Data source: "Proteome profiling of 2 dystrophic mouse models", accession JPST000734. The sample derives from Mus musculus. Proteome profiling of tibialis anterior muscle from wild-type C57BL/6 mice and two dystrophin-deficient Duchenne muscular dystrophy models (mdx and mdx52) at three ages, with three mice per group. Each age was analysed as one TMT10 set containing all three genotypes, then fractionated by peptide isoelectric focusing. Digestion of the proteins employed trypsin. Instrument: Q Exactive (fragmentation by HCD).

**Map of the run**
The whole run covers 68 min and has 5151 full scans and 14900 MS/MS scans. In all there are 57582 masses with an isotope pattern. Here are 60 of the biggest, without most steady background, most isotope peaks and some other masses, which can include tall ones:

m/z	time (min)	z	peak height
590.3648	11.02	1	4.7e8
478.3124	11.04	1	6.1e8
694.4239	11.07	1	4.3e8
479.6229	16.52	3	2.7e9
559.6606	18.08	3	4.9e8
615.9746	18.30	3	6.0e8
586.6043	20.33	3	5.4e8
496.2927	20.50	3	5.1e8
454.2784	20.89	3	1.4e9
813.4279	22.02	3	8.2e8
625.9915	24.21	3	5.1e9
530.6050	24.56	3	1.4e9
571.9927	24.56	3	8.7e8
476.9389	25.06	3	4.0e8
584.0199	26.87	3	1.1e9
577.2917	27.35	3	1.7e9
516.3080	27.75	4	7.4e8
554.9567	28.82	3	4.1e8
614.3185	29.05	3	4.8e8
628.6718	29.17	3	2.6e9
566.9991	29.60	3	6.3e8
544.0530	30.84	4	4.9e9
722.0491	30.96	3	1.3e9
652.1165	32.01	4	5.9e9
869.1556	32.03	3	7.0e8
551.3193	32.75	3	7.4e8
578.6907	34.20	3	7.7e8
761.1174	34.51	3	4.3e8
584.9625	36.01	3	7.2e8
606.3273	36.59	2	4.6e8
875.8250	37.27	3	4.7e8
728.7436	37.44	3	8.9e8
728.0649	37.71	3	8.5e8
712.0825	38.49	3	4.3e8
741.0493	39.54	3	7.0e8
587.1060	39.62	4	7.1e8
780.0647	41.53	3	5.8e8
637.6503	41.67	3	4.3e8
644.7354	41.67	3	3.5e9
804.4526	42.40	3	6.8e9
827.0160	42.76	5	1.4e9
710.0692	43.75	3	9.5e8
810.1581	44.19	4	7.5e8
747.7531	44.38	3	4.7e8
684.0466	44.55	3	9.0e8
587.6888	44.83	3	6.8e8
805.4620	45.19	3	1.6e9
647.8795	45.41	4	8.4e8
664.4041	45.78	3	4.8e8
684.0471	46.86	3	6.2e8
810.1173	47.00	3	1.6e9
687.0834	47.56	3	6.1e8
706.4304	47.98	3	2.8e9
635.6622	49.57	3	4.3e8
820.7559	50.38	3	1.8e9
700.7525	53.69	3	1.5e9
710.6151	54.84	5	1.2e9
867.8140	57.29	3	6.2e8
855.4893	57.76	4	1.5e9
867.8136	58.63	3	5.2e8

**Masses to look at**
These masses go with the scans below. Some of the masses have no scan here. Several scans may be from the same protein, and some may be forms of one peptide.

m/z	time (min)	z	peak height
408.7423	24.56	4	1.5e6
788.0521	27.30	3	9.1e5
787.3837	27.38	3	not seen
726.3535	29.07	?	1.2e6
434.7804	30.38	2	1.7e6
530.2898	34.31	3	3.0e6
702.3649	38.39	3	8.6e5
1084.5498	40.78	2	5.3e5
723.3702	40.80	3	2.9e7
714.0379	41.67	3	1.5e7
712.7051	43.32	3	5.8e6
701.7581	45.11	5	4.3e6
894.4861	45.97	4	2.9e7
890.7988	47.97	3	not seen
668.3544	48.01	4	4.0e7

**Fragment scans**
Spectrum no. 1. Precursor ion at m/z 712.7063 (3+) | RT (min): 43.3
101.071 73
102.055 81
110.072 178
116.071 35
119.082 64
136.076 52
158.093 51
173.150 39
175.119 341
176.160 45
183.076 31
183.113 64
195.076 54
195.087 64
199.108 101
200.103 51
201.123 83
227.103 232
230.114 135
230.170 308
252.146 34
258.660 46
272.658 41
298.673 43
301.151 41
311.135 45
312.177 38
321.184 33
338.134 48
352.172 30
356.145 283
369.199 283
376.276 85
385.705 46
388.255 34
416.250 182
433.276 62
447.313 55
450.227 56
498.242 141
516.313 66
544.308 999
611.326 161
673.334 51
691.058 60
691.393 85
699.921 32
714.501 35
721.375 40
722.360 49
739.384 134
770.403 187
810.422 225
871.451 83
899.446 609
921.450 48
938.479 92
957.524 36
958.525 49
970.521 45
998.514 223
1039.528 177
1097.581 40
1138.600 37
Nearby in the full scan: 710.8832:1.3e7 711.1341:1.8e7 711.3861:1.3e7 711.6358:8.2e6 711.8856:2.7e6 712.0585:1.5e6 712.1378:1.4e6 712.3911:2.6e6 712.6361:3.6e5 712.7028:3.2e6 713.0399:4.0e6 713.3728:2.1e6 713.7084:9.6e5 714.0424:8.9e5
Match: (+229.16)-WQPEEVVTQAQLEGHR
Est. probability: 99%
Alternatives: n/a
Identified fragments: 101.071 is Q immonium | 102.055 is E immonium | 110.072 is H immonium | 158.093 is y1-NH3 | 175.119 is y1 | 183.113 is int VT-H2O | 195.087 is int GH | 199.108 is int PE-CO | 200.103 is int QA | 201.123 is int VT | 227.103 is int PE | 230.114 is int TQ | 230.170 is intact tag | 301.151 is int TQA | 312.177 is y2 | 338.134 is int PEE-H2O | 352.172 is y3-NH3 | 356.145 is int PEE | 369.199 is y3 | 388.255 is a1 | 416.250 is b1 | 498.242 is y4 | 516.313 is a2 | 544.308 is b2 | 611.326 is y5 | 721.375 is y6-H2O | 722.360 is y6-NH3 | 739.384 is y6 | 770.403 is b4 | 810.422 is y7 | 871.451 is a5 | 899.446 is b5 | 921.450 is y8-NH3 | 938.479 is y8 | 970.521 is a6 | 998.514 is b6 | 1039.528 is y9 | 1097.581 is b7 | 1138.600 is y10

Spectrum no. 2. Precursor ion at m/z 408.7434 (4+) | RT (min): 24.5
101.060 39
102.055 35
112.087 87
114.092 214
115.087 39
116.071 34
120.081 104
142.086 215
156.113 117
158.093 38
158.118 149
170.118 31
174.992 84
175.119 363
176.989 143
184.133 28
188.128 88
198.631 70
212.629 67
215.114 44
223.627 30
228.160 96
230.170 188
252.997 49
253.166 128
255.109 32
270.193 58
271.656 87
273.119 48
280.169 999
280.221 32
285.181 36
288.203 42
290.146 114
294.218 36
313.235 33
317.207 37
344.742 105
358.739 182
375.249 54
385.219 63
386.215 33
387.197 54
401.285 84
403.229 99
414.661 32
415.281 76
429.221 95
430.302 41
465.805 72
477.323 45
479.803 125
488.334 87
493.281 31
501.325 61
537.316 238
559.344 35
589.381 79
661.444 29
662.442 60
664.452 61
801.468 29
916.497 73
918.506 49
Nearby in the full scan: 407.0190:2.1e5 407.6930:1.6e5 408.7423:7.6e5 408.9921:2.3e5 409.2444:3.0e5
Match: (+229.16)-K(+229.16)ELEDLRDR
Est. probability: 99%
Alternatives: n/a
Identified fragments: 102.055 is E immonium | 112.087 is R-NH3 immonium | 158.093 is y1-NH3 | 175.119 is y1 | 215.114 is y3-NH3++ | 223.627 is y3++ | 230.170 is intact tag | 270.193 is int LR | 271.656 is y4-NH3++ | 273.119 is y2-NH3 | 280.169 is y4++ | 290.146 is y2 | 294.218 is b1++ | 358.739 is b2++ | 385.219 is int DLR | 415.281 is b3++ | 429.221 is y3-NH3 | 479.803 is b4++ | 537.316 is b5++

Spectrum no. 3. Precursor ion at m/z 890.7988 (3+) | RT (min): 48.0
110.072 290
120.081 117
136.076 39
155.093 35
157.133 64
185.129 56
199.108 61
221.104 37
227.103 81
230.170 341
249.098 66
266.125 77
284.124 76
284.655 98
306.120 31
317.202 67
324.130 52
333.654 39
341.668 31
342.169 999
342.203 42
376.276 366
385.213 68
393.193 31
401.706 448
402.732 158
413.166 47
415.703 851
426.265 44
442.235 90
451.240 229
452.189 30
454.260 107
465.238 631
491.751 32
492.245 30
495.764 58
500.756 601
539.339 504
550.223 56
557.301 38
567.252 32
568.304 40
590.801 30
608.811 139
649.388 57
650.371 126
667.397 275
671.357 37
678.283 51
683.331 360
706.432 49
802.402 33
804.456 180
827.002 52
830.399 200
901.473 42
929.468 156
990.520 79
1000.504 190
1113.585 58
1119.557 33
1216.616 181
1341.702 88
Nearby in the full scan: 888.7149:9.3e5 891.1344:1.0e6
Match: (+229.16)-SHNDFVAILDLPEGEHQYK(+229.16)
Est. probability: 90%
Alternatives: n/a
Identified fragments: 110.072 is H immonium | 120.081 is F immonium | 136.076 is Y immonium | 157.133 is int AI-CO | 185.129 is int AI | 199.108 is int PE-CO | 227.103 is int PE | 230.170 is intact tag | 266.125 is int HQ | 284.124 is int PEG | 284.655 is b3++ | 306.120 is int GEH-H2O | 317.202 is b1 | 324.130 is int GEH | 333.654 is b4-NH3++ | 342.169 is b4++ | 342.203 is int ILD | 376.276 is y1 | 402.732 is y4++ | 413.166 is int PEGE | 415.703 is b5++ | 426.265 is a2 | 452.189 is int GEHQ | 454.260 is b2 | 465.238 is b6++ | 491.751 is b7-H2O++ | 492.245 is b7-NH3++ | 495.764 is y6++ | 500.756 is b7++ | 539.339 is y2 | 550.223 is int PEGEH | 557.301 is b8++ | 568.304 is b3 | 608.811 is y8++ | 649.388 is y3-H2O | 650.371 is y3-NH3 | 667.397 is y3 | 671.357 is b10++ | 678.283 is int PEGEHQ | 683.331 is b4 | 802.402 is a5 | 804.456 is y4 | 830.399 is b5 | 901.473 is a6 | 929.468 is b6 | 990.520 is y6 | 1000.504 is b7 | 1113.585 is b8 | 1119.557 is y7 | 1216.616 is y8 | 1341.702 is b10

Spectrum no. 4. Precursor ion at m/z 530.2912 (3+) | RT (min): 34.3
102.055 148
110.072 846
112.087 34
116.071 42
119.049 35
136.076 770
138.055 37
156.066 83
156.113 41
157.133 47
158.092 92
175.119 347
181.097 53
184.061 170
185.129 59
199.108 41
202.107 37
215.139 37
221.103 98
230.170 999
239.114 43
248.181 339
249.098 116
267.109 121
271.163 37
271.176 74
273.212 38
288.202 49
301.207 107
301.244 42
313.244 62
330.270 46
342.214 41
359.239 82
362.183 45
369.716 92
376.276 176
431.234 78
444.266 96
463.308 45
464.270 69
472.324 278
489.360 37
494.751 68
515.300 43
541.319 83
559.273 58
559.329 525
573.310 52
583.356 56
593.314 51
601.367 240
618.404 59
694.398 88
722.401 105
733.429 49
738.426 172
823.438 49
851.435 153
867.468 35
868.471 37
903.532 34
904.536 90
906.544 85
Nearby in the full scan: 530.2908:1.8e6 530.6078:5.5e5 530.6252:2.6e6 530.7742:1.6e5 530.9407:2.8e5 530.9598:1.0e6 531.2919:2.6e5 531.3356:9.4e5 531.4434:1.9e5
Match: (+229.16)-TK(+100.02)YEHELALR
Est. probability: 80%
Alternatives: n/a
Identified fragments: 102.055 is E immonium | 110.072 is H immonium | 112.087 is R-NH3 immonium | 136.076 is Y immonium | 157.133 is int LA-CO | 158.092 is y1-NH3 | 175.119 is y1 | 185.129 is int LA | 230.170 is intact tag | 239.114 is int EH-CO | 249.098 is int EH-H2O | 267.109 is int EH | 271.163 is b2-H2O++ | 271.176 is y2-NH3 | 288.202 is y2 | 342.214 is y3-NH3 | 359.239 is y3 | 369.716 is y6++ | 472.324 is y4 | 494.751 is b5++ | 541.319 is b2-H2O | 559.273 is b6++ | 559.329 is b2 | 583.356 is y5-H2O | 601.367 is y5 | 694.398 is a3 | 738.426 is y6 | 823.438 is a4 | 851.435 is b4 | 867.468 is y7 | 868.471 is y7 13C

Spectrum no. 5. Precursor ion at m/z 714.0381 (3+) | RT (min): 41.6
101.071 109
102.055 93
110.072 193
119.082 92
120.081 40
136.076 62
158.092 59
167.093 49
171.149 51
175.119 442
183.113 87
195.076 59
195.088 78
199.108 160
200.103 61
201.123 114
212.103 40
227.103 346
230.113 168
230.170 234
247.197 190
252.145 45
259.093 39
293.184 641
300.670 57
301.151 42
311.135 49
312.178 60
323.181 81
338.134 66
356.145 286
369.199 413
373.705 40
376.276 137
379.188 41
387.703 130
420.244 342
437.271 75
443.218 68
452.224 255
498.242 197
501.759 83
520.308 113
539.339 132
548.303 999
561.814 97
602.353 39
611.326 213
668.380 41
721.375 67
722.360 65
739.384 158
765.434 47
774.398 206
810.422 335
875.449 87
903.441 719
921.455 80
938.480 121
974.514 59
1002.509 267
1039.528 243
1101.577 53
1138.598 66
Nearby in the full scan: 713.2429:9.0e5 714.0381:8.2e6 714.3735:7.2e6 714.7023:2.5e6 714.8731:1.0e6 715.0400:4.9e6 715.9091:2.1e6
Relative to scan 1, the neutral mass is about 4.00 Da heavier. Shared peaks include that scan's y3, y4, y5, y6, y7, y8, y9 and y10. Moved by the same mass: scan 1's b1 to 420.244, b2 to 548.303, b4 to 774.398, b5 to 903.441, b6 to 1002.509.
Match: (+229.16)-W(+3.99)QPEEVVTQAQLEGHR
Est. probability: 90%
Alternatives: n/a
Identified fragments: 101.071 is Q immonium | 102.055 is E immonium | 110.072 is H immonium | 158.092 is y1-NH3 | 167.093 is int GH-CO | 175.119 is y1 | 183.113 is int VT-H2O | 195.088 is int GH | 199.108 is int PE-CO | 200.103 is int QA | 201.123 is int VT | 212.103 is int TQ-H2O | 227.103 is int PE | 230.113 is int TQ | 230.170 is intact tag | 259.093 is int EE | 301.151 is int TQA | 312.178 is y2 | 338.134 is int PEE-H2O | 356.145 is int PEE | 369.199 is y3 | 420.244 is b1 | 498.242 is y4 | 520.308 is a2 | 548.303 is b2 | 611.326 is y5 | 721.375 is y6-H2O | 722.360 is y6-NH3 | 739.384 is y6 | 774.398 is b4 | 810.422 is y7 | 875.449 is a5 | 903.441 is b5 | 921.455 is y8-NH3 | 938.480 is y8 | 974.514 is a6 | 1002.509 is b6 | 1039.528 is y9 | 1101.577 is b7 | 1138.598 is y10

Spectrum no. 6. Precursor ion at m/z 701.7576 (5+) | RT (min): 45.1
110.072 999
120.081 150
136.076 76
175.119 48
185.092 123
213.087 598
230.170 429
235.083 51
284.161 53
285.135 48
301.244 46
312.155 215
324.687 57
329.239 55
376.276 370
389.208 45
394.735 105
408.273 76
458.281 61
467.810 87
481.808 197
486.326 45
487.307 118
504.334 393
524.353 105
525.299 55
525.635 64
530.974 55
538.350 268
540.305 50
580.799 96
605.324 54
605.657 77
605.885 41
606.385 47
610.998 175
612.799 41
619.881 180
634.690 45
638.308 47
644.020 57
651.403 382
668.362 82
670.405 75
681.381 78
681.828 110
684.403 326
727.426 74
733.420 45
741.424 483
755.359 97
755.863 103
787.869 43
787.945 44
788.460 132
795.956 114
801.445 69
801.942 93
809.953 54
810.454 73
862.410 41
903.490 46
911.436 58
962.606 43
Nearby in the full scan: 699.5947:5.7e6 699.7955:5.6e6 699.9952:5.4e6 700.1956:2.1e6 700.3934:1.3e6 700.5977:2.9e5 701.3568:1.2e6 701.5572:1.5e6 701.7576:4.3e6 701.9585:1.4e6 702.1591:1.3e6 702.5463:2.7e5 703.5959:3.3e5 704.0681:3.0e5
Match: (+229.16)-VEK(+229.16)FIYENHPDVFSDSSM(+15.99)DHFQK(+229.16) with an M+2 precursor
Est. probability: 95%
Alternatives: n/a
Identified fragments: 110.072 is H immonium | 120.081 is F immonium | 136.076 is Y immonium | 185.092 is int PD-CO | 213.087 is int PD | 230.170 is intact tag | 285.135 is int HF | 301.244 is a1 | 312.155 is int PDV | 329.239 is b1 | 376.276 is y1 | 394.735 is y4++ | 408.273 is b3++ | 458.281 is b2 | 481.808 is b4++ | 486.326 is y2-H2O | 487.307 is y2-NH3 | 504.334 is y2 | 538.350 is b5++ | 540.305 is b9+++ | 580.799 is y8-CH4SO++ | 610.998 is b11+++ | 612.799 is y8++ | 619.881 is b6++ | 644.020 is b12+++ | 651.403 is y3 | 684.403 is b7++ | 741.424 is b8++ | 788.460 is y4 | 801.445 is b9-NH3++ | 801.942 is b9-NH3++ 13C | 809.953 is b9++ | 810.454 is b9++ 13C | 903.490 is y5 | 962.606 is b4

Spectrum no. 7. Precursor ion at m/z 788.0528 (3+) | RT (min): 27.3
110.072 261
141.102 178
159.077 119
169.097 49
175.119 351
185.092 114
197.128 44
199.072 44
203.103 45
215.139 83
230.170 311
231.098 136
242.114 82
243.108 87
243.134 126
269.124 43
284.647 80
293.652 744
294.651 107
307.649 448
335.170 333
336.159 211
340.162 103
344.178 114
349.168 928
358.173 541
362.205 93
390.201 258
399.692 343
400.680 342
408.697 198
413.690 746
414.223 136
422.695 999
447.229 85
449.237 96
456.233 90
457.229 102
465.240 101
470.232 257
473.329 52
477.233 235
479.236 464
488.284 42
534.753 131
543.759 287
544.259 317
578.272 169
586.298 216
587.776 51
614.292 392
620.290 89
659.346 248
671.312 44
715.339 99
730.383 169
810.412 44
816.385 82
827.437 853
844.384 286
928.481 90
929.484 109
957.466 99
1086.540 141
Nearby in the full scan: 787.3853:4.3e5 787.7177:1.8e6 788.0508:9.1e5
Match: (+229.16)-C(+57.02)SHTELESTGTTPAGNALER with an M+2 precursor
Est. probability: 99%
Alternatives: n/a
Identified fragments: 110.072 is H immonium | 141.102 is int PA-CO | 159.077 is int TG | 169.097 is int PA | 175.119 is y1 | 185.092 is int TT-H2O | 203.103 is int TT | 215.139 is int EL-CO | 230.170 is intact tag | 231.098 is int TE | 243.108 is int AGN | 243.134 is int EL | 307.649 is b3++ | 340.162 is int PAGN | 349.168 is b4-H2O++ | 358.173 is b4++ | 362.205 is a1 | 390.201 is b1 | 413.690 is b5-H2O++ | 414.223 is y8++ | 422.695 is b5++ | 449.237 is a2 | 456.233 is y9-NH3++ | 470.232 is b6-H2O++ | 477.233 is b2 | 479.236 is b6++ | 488.284 is y4 | 534.753 is b7-H2O++ | 543.759 is b7++ | 544.259 is b7++ 13C | 578.272 is b8-H2O++ | 586.298 is a3 | 614.292 is b3 | 659.346 is y6 | 715.339 is b4 | 730.383 is y7 | 810.412 is y8-NH3 | 816.385 is a5 | 827.437 is y8 | 844.384 is b5 | 928.481 is y9 | 929.484 is y9 13C | 957.466 is b6

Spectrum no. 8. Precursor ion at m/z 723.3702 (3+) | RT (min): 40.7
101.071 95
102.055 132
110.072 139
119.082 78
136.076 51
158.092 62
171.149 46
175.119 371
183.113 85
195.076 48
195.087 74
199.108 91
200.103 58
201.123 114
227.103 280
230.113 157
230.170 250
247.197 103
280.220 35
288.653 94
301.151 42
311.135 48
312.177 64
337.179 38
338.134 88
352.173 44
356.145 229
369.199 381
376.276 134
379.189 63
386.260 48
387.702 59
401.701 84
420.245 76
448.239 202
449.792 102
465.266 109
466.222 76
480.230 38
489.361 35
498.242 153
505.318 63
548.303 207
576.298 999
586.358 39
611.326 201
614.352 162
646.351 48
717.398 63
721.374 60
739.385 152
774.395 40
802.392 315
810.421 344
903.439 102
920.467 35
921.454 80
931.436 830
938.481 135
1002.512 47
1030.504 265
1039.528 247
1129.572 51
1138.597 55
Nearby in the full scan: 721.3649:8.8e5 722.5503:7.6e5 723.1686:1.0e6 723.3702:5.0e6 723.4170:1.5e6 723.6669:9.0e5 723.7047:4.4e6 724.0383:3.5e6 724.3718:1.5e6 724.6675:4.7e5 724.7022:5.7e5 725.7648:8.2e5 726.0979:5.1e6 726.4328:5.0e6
Against scan 1, the neutral mass is about 31.99 Da heavier. The peaks in common include scan 1's y3, y4, y5, y6, y7, y8, y9 and y10. Moved by the same mass: scan 1's b1 to 448.239, b2 to 576.298, b4 to 802.392, b5 to 931.436, b6 to 1030.504.
Match: (+229.16)-W(+31.99)QPEEVVTQAQLEGHR
Est. probability: 90%
Alternatives: n/a
Identified fragments: 101.071 is Q immonium | 102.055 is E immonium | 110.072 is H immonium | 158.092 is y1-NH3 | 175.119 is y1 | 183.113 is int VT-H2O | 195.087 is int GH | 199.108 is int PE-CO | 200.103 is int QA | 201.123 is int VT | 227.103 is int PE | 230.113 is int TQ | 230.170 is intact tag | 301.151 is int TQA | 312.177 is y2 | 338.134 is int PEE-H2O | 352.173 is y3-NH3 | 356.145 is int PEE | 369.199 is y3 | 420.245 is a1 | 448.239 is b1 | 480.230 is y4-H2O | 498.242 is y4 | 548.303 is a2 | 576.298 is b2 | 611.326 is y5 | 721.374 is y6-H2O | 739.385 is y6 | 774.395 is a4 | 802.392 is b4 | 810.421 is y7 | 903.439 is a5 | 920.467 is y8-H2O | 921.454 is y8-NH3 | 931.436 is b5 | 938.481 is y8 | 1002.512 is a6 | 1030.504 is b6 | 1039.528 is y9 | 1129.572 is b7 | 1138.597 is y10

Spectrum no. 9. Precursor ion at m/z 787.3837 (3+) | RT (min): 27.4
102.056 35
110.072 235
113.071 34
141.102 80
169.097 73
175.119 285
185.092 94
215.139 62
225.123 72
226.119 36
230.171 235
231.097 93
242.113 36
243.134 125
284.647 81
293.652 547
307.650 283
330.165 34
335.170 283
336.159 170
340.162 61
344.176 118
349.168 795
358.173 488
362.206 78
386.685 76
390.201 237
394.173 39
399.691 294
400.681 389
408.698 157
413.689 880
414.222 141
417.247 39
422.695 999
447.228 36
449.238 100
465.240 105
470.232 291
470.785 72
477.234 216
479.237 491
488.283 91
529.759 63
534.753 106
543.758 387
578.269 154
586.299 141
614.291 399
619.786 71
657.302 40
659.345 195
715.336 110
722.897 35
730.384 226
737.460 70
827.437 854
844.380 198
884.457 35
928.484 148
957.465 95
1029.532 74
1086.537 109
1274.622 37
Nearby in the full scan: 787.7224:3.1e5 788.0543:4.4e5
Match: (+229.16)-C(+57.02)SHTELESTGTTPAGNALER
Est. probability: 99%
Alternatives: n/a
Identified fragments: 102.056 is E immonium | 110.072 is H immonium | 141.102 is int PA-CO | 169.097 is int PA | 175.119 is y1 | 215.139 is int EL-CO | 225.123 is int EL-H2O | 226.119 is int PAG | 230.171 is intact tag | 231.097 is int TE | 243.134 is int EL | 307.650 is b3++ | 330.165 is int LES | 340.162 is int PAGN | 349.168 is b4-H2O++ | 358.173 is b4++ | 362.206 is a1 | 390.201 is b1 | 413.689 is b5-H2O++ | 414.222 is y8++ | 417.247 is y3 | 422.695 is b5++ | 449.238 is a2 | 470.232 is b6-H2O++ | 477.234 is b2 | 479.237 is b6++ | 488.283 is y4 | 534.753 is b7-H2O++ | 543.758 is b7++ | 578.269 is b8-H2O++ | 586.299 is a3 | 614.291 is b3 | 657.302 is b10-H2O++ | 659.345 is y6 | 715.336 is b4 | 730.384 is y7 | 827.437 is y8 | 844.380 is b5 | 928.484 is y9 | 957.465 is b6 | 1029.532 is y10 | 1274.622 is y13

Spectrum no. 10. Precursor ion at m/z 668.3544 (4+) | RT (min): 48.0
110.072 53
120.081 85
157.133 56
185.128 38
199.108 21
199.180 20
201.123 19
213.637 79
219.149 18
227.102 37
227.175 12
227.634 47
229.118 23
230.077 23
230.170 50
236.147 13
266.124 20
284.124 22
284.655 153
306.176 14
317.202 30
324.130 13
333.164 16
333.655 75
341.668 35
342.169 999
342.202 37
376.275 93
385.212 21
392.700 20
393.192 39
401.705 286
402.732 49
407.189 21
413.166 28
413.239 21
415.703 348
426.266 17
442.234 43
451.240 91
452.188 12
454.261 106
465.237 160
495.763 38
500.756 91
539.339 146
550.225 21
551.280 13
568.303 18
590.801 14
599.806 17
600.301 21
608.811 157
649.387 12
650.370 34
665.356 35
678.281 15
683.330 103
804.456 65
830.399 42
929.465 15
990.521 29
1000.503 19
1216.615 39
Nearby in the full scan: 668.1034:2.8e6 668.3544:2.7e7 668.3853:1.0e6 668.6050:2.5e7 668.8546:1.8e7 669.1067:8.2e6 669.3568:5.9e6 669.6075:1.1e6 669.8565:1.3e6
The same neutral mass as scan 3, at another charge and at about the same time. Recurring here: scan 3's y1, y2, y4, y4++, y6, y6++, y8 and y8++.
Match: (+229.16)-SHNDFVAILDLPEGEHQYK(+229.16)
Est. probability: 99%
Alternatives: n/a
Identified fragments: 110.072 is H immonium | 120.081 is F immonium | 157.133 is int AI-CO | 185.128 is int AI | 199.108 is int PE-CO | 199.180 is int IL-CO | 201.123 is int LD-CO | 227.102 is int PE | 227.175 is int IL | 227.634 is b2++ | 229.118 is int LD | 230.077 is int ND | 230.170 is intact tag | 266.124 is int HQ | 284.124 is int PEG | 284.655 is b3++ | 317.202 is b1 | 324.130 is int GEH | 333.164 is b4-H2O++ | 333.655 is b4-NH3++ | 342.169 is b4++ | 342.202 is int ILD | 376.275 is y1 | 402.732 is y4++ | 407.189 is b5-NH3++ | 413.166 is int PEGE | 413.239 is int AILD | 415.703 is b5++ | 426.266 is a2 | 452.188 is int GEHQ | 454.261 is b2 | 465.237 is b6++ | 495.763 is y6++ | 500.756 is b7++ | 539.339 is y2 | 550.225 is int PEGEH | 551.280 is b3-NH3 | 568.303 is b3 | 599.806 is y8-H2O++ | 600.301 is y8-NH3++ | 608.811 is y8++ | 649.387 is y3-H2O | 650.370 is y3-NH3 | 665.356 is y9++ | 678.281 is int PEGEHQ | 683.330 is b4 | 804.456 is y4 | 830.399 is b5 | 929.465 is b6 | 990.521 is y6 | 1000.503 is b7 | 1216.615 is y8

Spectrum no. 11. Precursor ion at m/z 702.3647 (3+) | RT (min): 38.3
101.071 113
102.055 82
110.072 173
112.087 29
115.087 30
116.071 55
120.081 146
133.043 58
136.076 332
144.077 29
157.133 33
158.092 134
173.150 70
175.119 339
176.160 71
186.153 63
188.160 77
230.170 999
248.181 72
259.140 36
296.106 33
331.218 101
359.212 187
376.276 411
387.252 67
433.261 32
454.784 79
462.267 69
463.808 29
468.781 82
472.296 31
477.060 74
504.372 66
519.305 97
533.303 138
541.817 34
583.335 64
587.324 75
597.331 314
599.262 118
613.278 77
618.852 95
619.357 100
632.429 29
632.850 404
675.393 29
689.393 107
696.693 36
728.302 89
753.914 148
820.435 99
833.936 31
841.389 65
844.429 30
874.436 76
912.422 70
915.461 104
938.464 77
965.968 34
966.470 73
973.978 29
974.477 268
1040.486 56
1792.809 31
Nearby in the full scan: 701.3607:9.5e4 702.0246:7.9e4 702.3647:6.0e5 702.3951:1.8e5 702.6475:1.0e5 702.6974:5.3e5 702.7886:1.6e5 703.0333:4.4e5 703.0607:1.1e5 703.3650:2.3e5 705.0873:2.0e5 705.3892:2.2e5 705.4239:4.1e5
Match: (+229.16)-EGK(+229.16)YEQAIEC(+57.02)YTR
Est. probability: 99%
Alternatives: n/a
Identified fragments: 101.071 is Q immonium | 102.055 is E immonium | 112.087 is R-NH3 immonium | 133.043 is C(cam) immonium | 136.076 is Y immonium | 158.092 is y1-NH3 | 175.119 is y1 | 230.170 is intact tag | 259.140 is y2-NH3 | 331.218 is a1 | 359.212 is b1 | 387.252 is b3++ | 468.781 is b4++ | 533.303 is b5++ | 597.331 is b6++ | 599.262 is y4 | 632.850 is b7++ | 689.393 is b8++ | 696.693 is prec-NH3+++ | 728.302 is y5 | 753.914 is b9++ | 833.936 is b10++ | 841.389 is y6 | 912.422 is y7 | 915.461 is b11++ | 1040.486 is y8

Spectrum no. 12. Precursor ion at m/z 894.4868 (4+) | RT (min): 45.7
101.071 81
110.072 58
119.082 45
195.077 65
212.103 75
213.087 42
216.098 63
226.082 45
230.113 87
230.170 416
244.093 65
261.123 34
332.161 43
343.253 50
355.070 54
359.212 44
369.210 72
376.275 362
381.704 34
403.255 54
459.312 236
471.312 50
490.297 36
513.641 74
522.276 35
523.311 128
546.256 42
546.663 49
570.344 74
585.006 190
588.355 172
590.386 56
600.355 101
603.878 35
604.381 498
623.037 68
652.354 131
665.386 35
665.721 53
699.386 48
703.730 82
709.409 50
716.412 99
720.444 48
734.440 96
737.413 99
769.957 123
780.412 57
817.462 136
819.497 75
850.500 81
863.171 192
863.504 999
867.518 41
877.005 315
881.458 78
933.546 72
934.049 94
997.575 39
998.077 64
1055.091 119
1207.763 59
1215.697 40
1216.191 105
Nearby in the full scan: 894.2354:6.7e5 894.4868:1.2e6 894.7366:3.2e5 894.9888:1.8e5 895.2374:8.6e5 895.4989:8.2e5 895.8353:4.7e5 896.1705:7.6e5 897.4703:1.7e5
Match: (+229.16)-LQEHLK(+229.16)PYAVDLQDQINTQTQEM(+15.99)K(+229.16) with an M+1 precursor
Est. probability: 98%
Alternatives: n/a
Identified fragments: 101.071 is Q immonium | 110.072 is H immonium | 212.103 is int TQ-H2O | 216.098 is int NT | 230.113 is int TQ | 230.170 is intact tag | 244.093 is int QD | 261.123 is int PY | 332.161 is int PYA | 343.253 is b1 | 369.210 is b4++ | 376.275 is y1 | 381.704 is y4-H2O++ | 403.255 is b6+++ | 459.312 is y2-CH4SO | 471.312 is b2 | 513.641 is b9+++ | 523.311 is y2 | 546.256 is int PYAVD | 546.663 is b10+++ | 585.006 is b11+++ | 588.355 is y3-CH4SO | 600.355 is b3 | 604.381 is b6++ | 652.354 is y3 | 665.386 is b13+++ | 665.721 is b13+++ 13C | 703.730 is b14+++ | 716.412 is y4-CH4SO | 734.440 is b8++ | 737.413 is b4 | 769.957 is b9++ | 780.412 is y4 | 817.462 is y5-CH4SO | 819.497 is b10++ | 850.500 is b5 | 877.005 is b11++ | 881.458 is y5 | 933.546 is b12++ | 934.049 is b12++ 13C | 997.575 is b13++ | 998.077 is b13++ 13C | 1055.091 is b14++ | 1207.763 is b6

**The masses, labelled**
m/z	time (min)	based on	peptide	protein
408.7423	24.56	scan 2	(+229.16)-K(+229.16)ELEDLRDR	Apoa4
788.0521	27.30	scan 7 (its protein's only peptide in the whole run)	(+229.16)-C(+57.02)SHTELESTGTTPAGNALER with an M+2 precursor	Nek3 (rests on one peptide)
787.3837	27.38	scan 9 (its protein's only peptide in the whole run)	(+229.16)-C(+57.02)SHTELESTGTTPAGNALER	Nek3 (rests on one peptide)
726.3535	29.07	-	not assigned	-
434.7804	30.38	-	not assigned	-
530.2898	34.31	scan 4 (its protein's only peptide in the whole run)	(+229.16)-TK(+100.02)YEHELALR (uncertain)	KRT16 of Homo sapiens (or a close relative), a contaminant, if the peptide is right (rests on one peptide)
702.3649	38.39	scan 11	(+229.16)-EGK(+229.16)YEQAIEC(+57.02)YTR	Rpap3
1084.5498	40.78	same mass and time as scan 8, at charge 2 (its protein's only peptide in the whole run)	(+229.16)-W(+31.99)QPEEVVTQAQLEGHR	Neu2 (rests on one peptide)
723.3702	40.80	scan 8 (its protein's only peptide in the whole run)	(+229.16)-W(+31.99)QPEEVVTQAQLEGHR	Neu2 (rests on one peptide)
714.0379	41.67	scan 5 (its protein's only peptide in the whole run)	(+229.16)-W(+3.99)QPEEVVTQAQLEGHR	Neu2 (rests on one peptide)
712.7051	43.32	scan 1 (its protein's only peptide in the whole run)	(+229.16)-WQPEEVVTQAQLEGHR	Neu2 (rests on one peptide)
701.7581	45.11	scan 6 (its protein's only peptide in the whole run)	(+229.16)-VEK(+229.16)FIYENHPDVFSDSSM(+15.99)DHFQK(+229.16) with an M+2 precursor	Myoz1 (rests on one peptide)
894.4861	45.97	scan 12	(+229.16)-LQEHLK(+229.16)PYAVDLQDQINTQTQEM(+15.99)K(+229.16) with an M+1 precursor	Apoa4
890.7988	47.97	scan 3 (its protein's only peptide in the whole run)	(+229.16)-SHNDFVAILDLPEGEHQYK(+229.16)	Prkab2 (rests on one peptide)
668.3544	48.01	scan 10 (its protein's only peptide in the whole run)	(+229.16)-SHNDFVAILDLPEGEHQYK(+229.16)	Prkab2 (rests on one peptide)

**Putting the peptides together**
- Scans 2 and 12: 2 peptides of Apolipoprotein A-IV (Apoa4, P06728). These scans cover residues 104-112 and 131-154 of its 395 residues.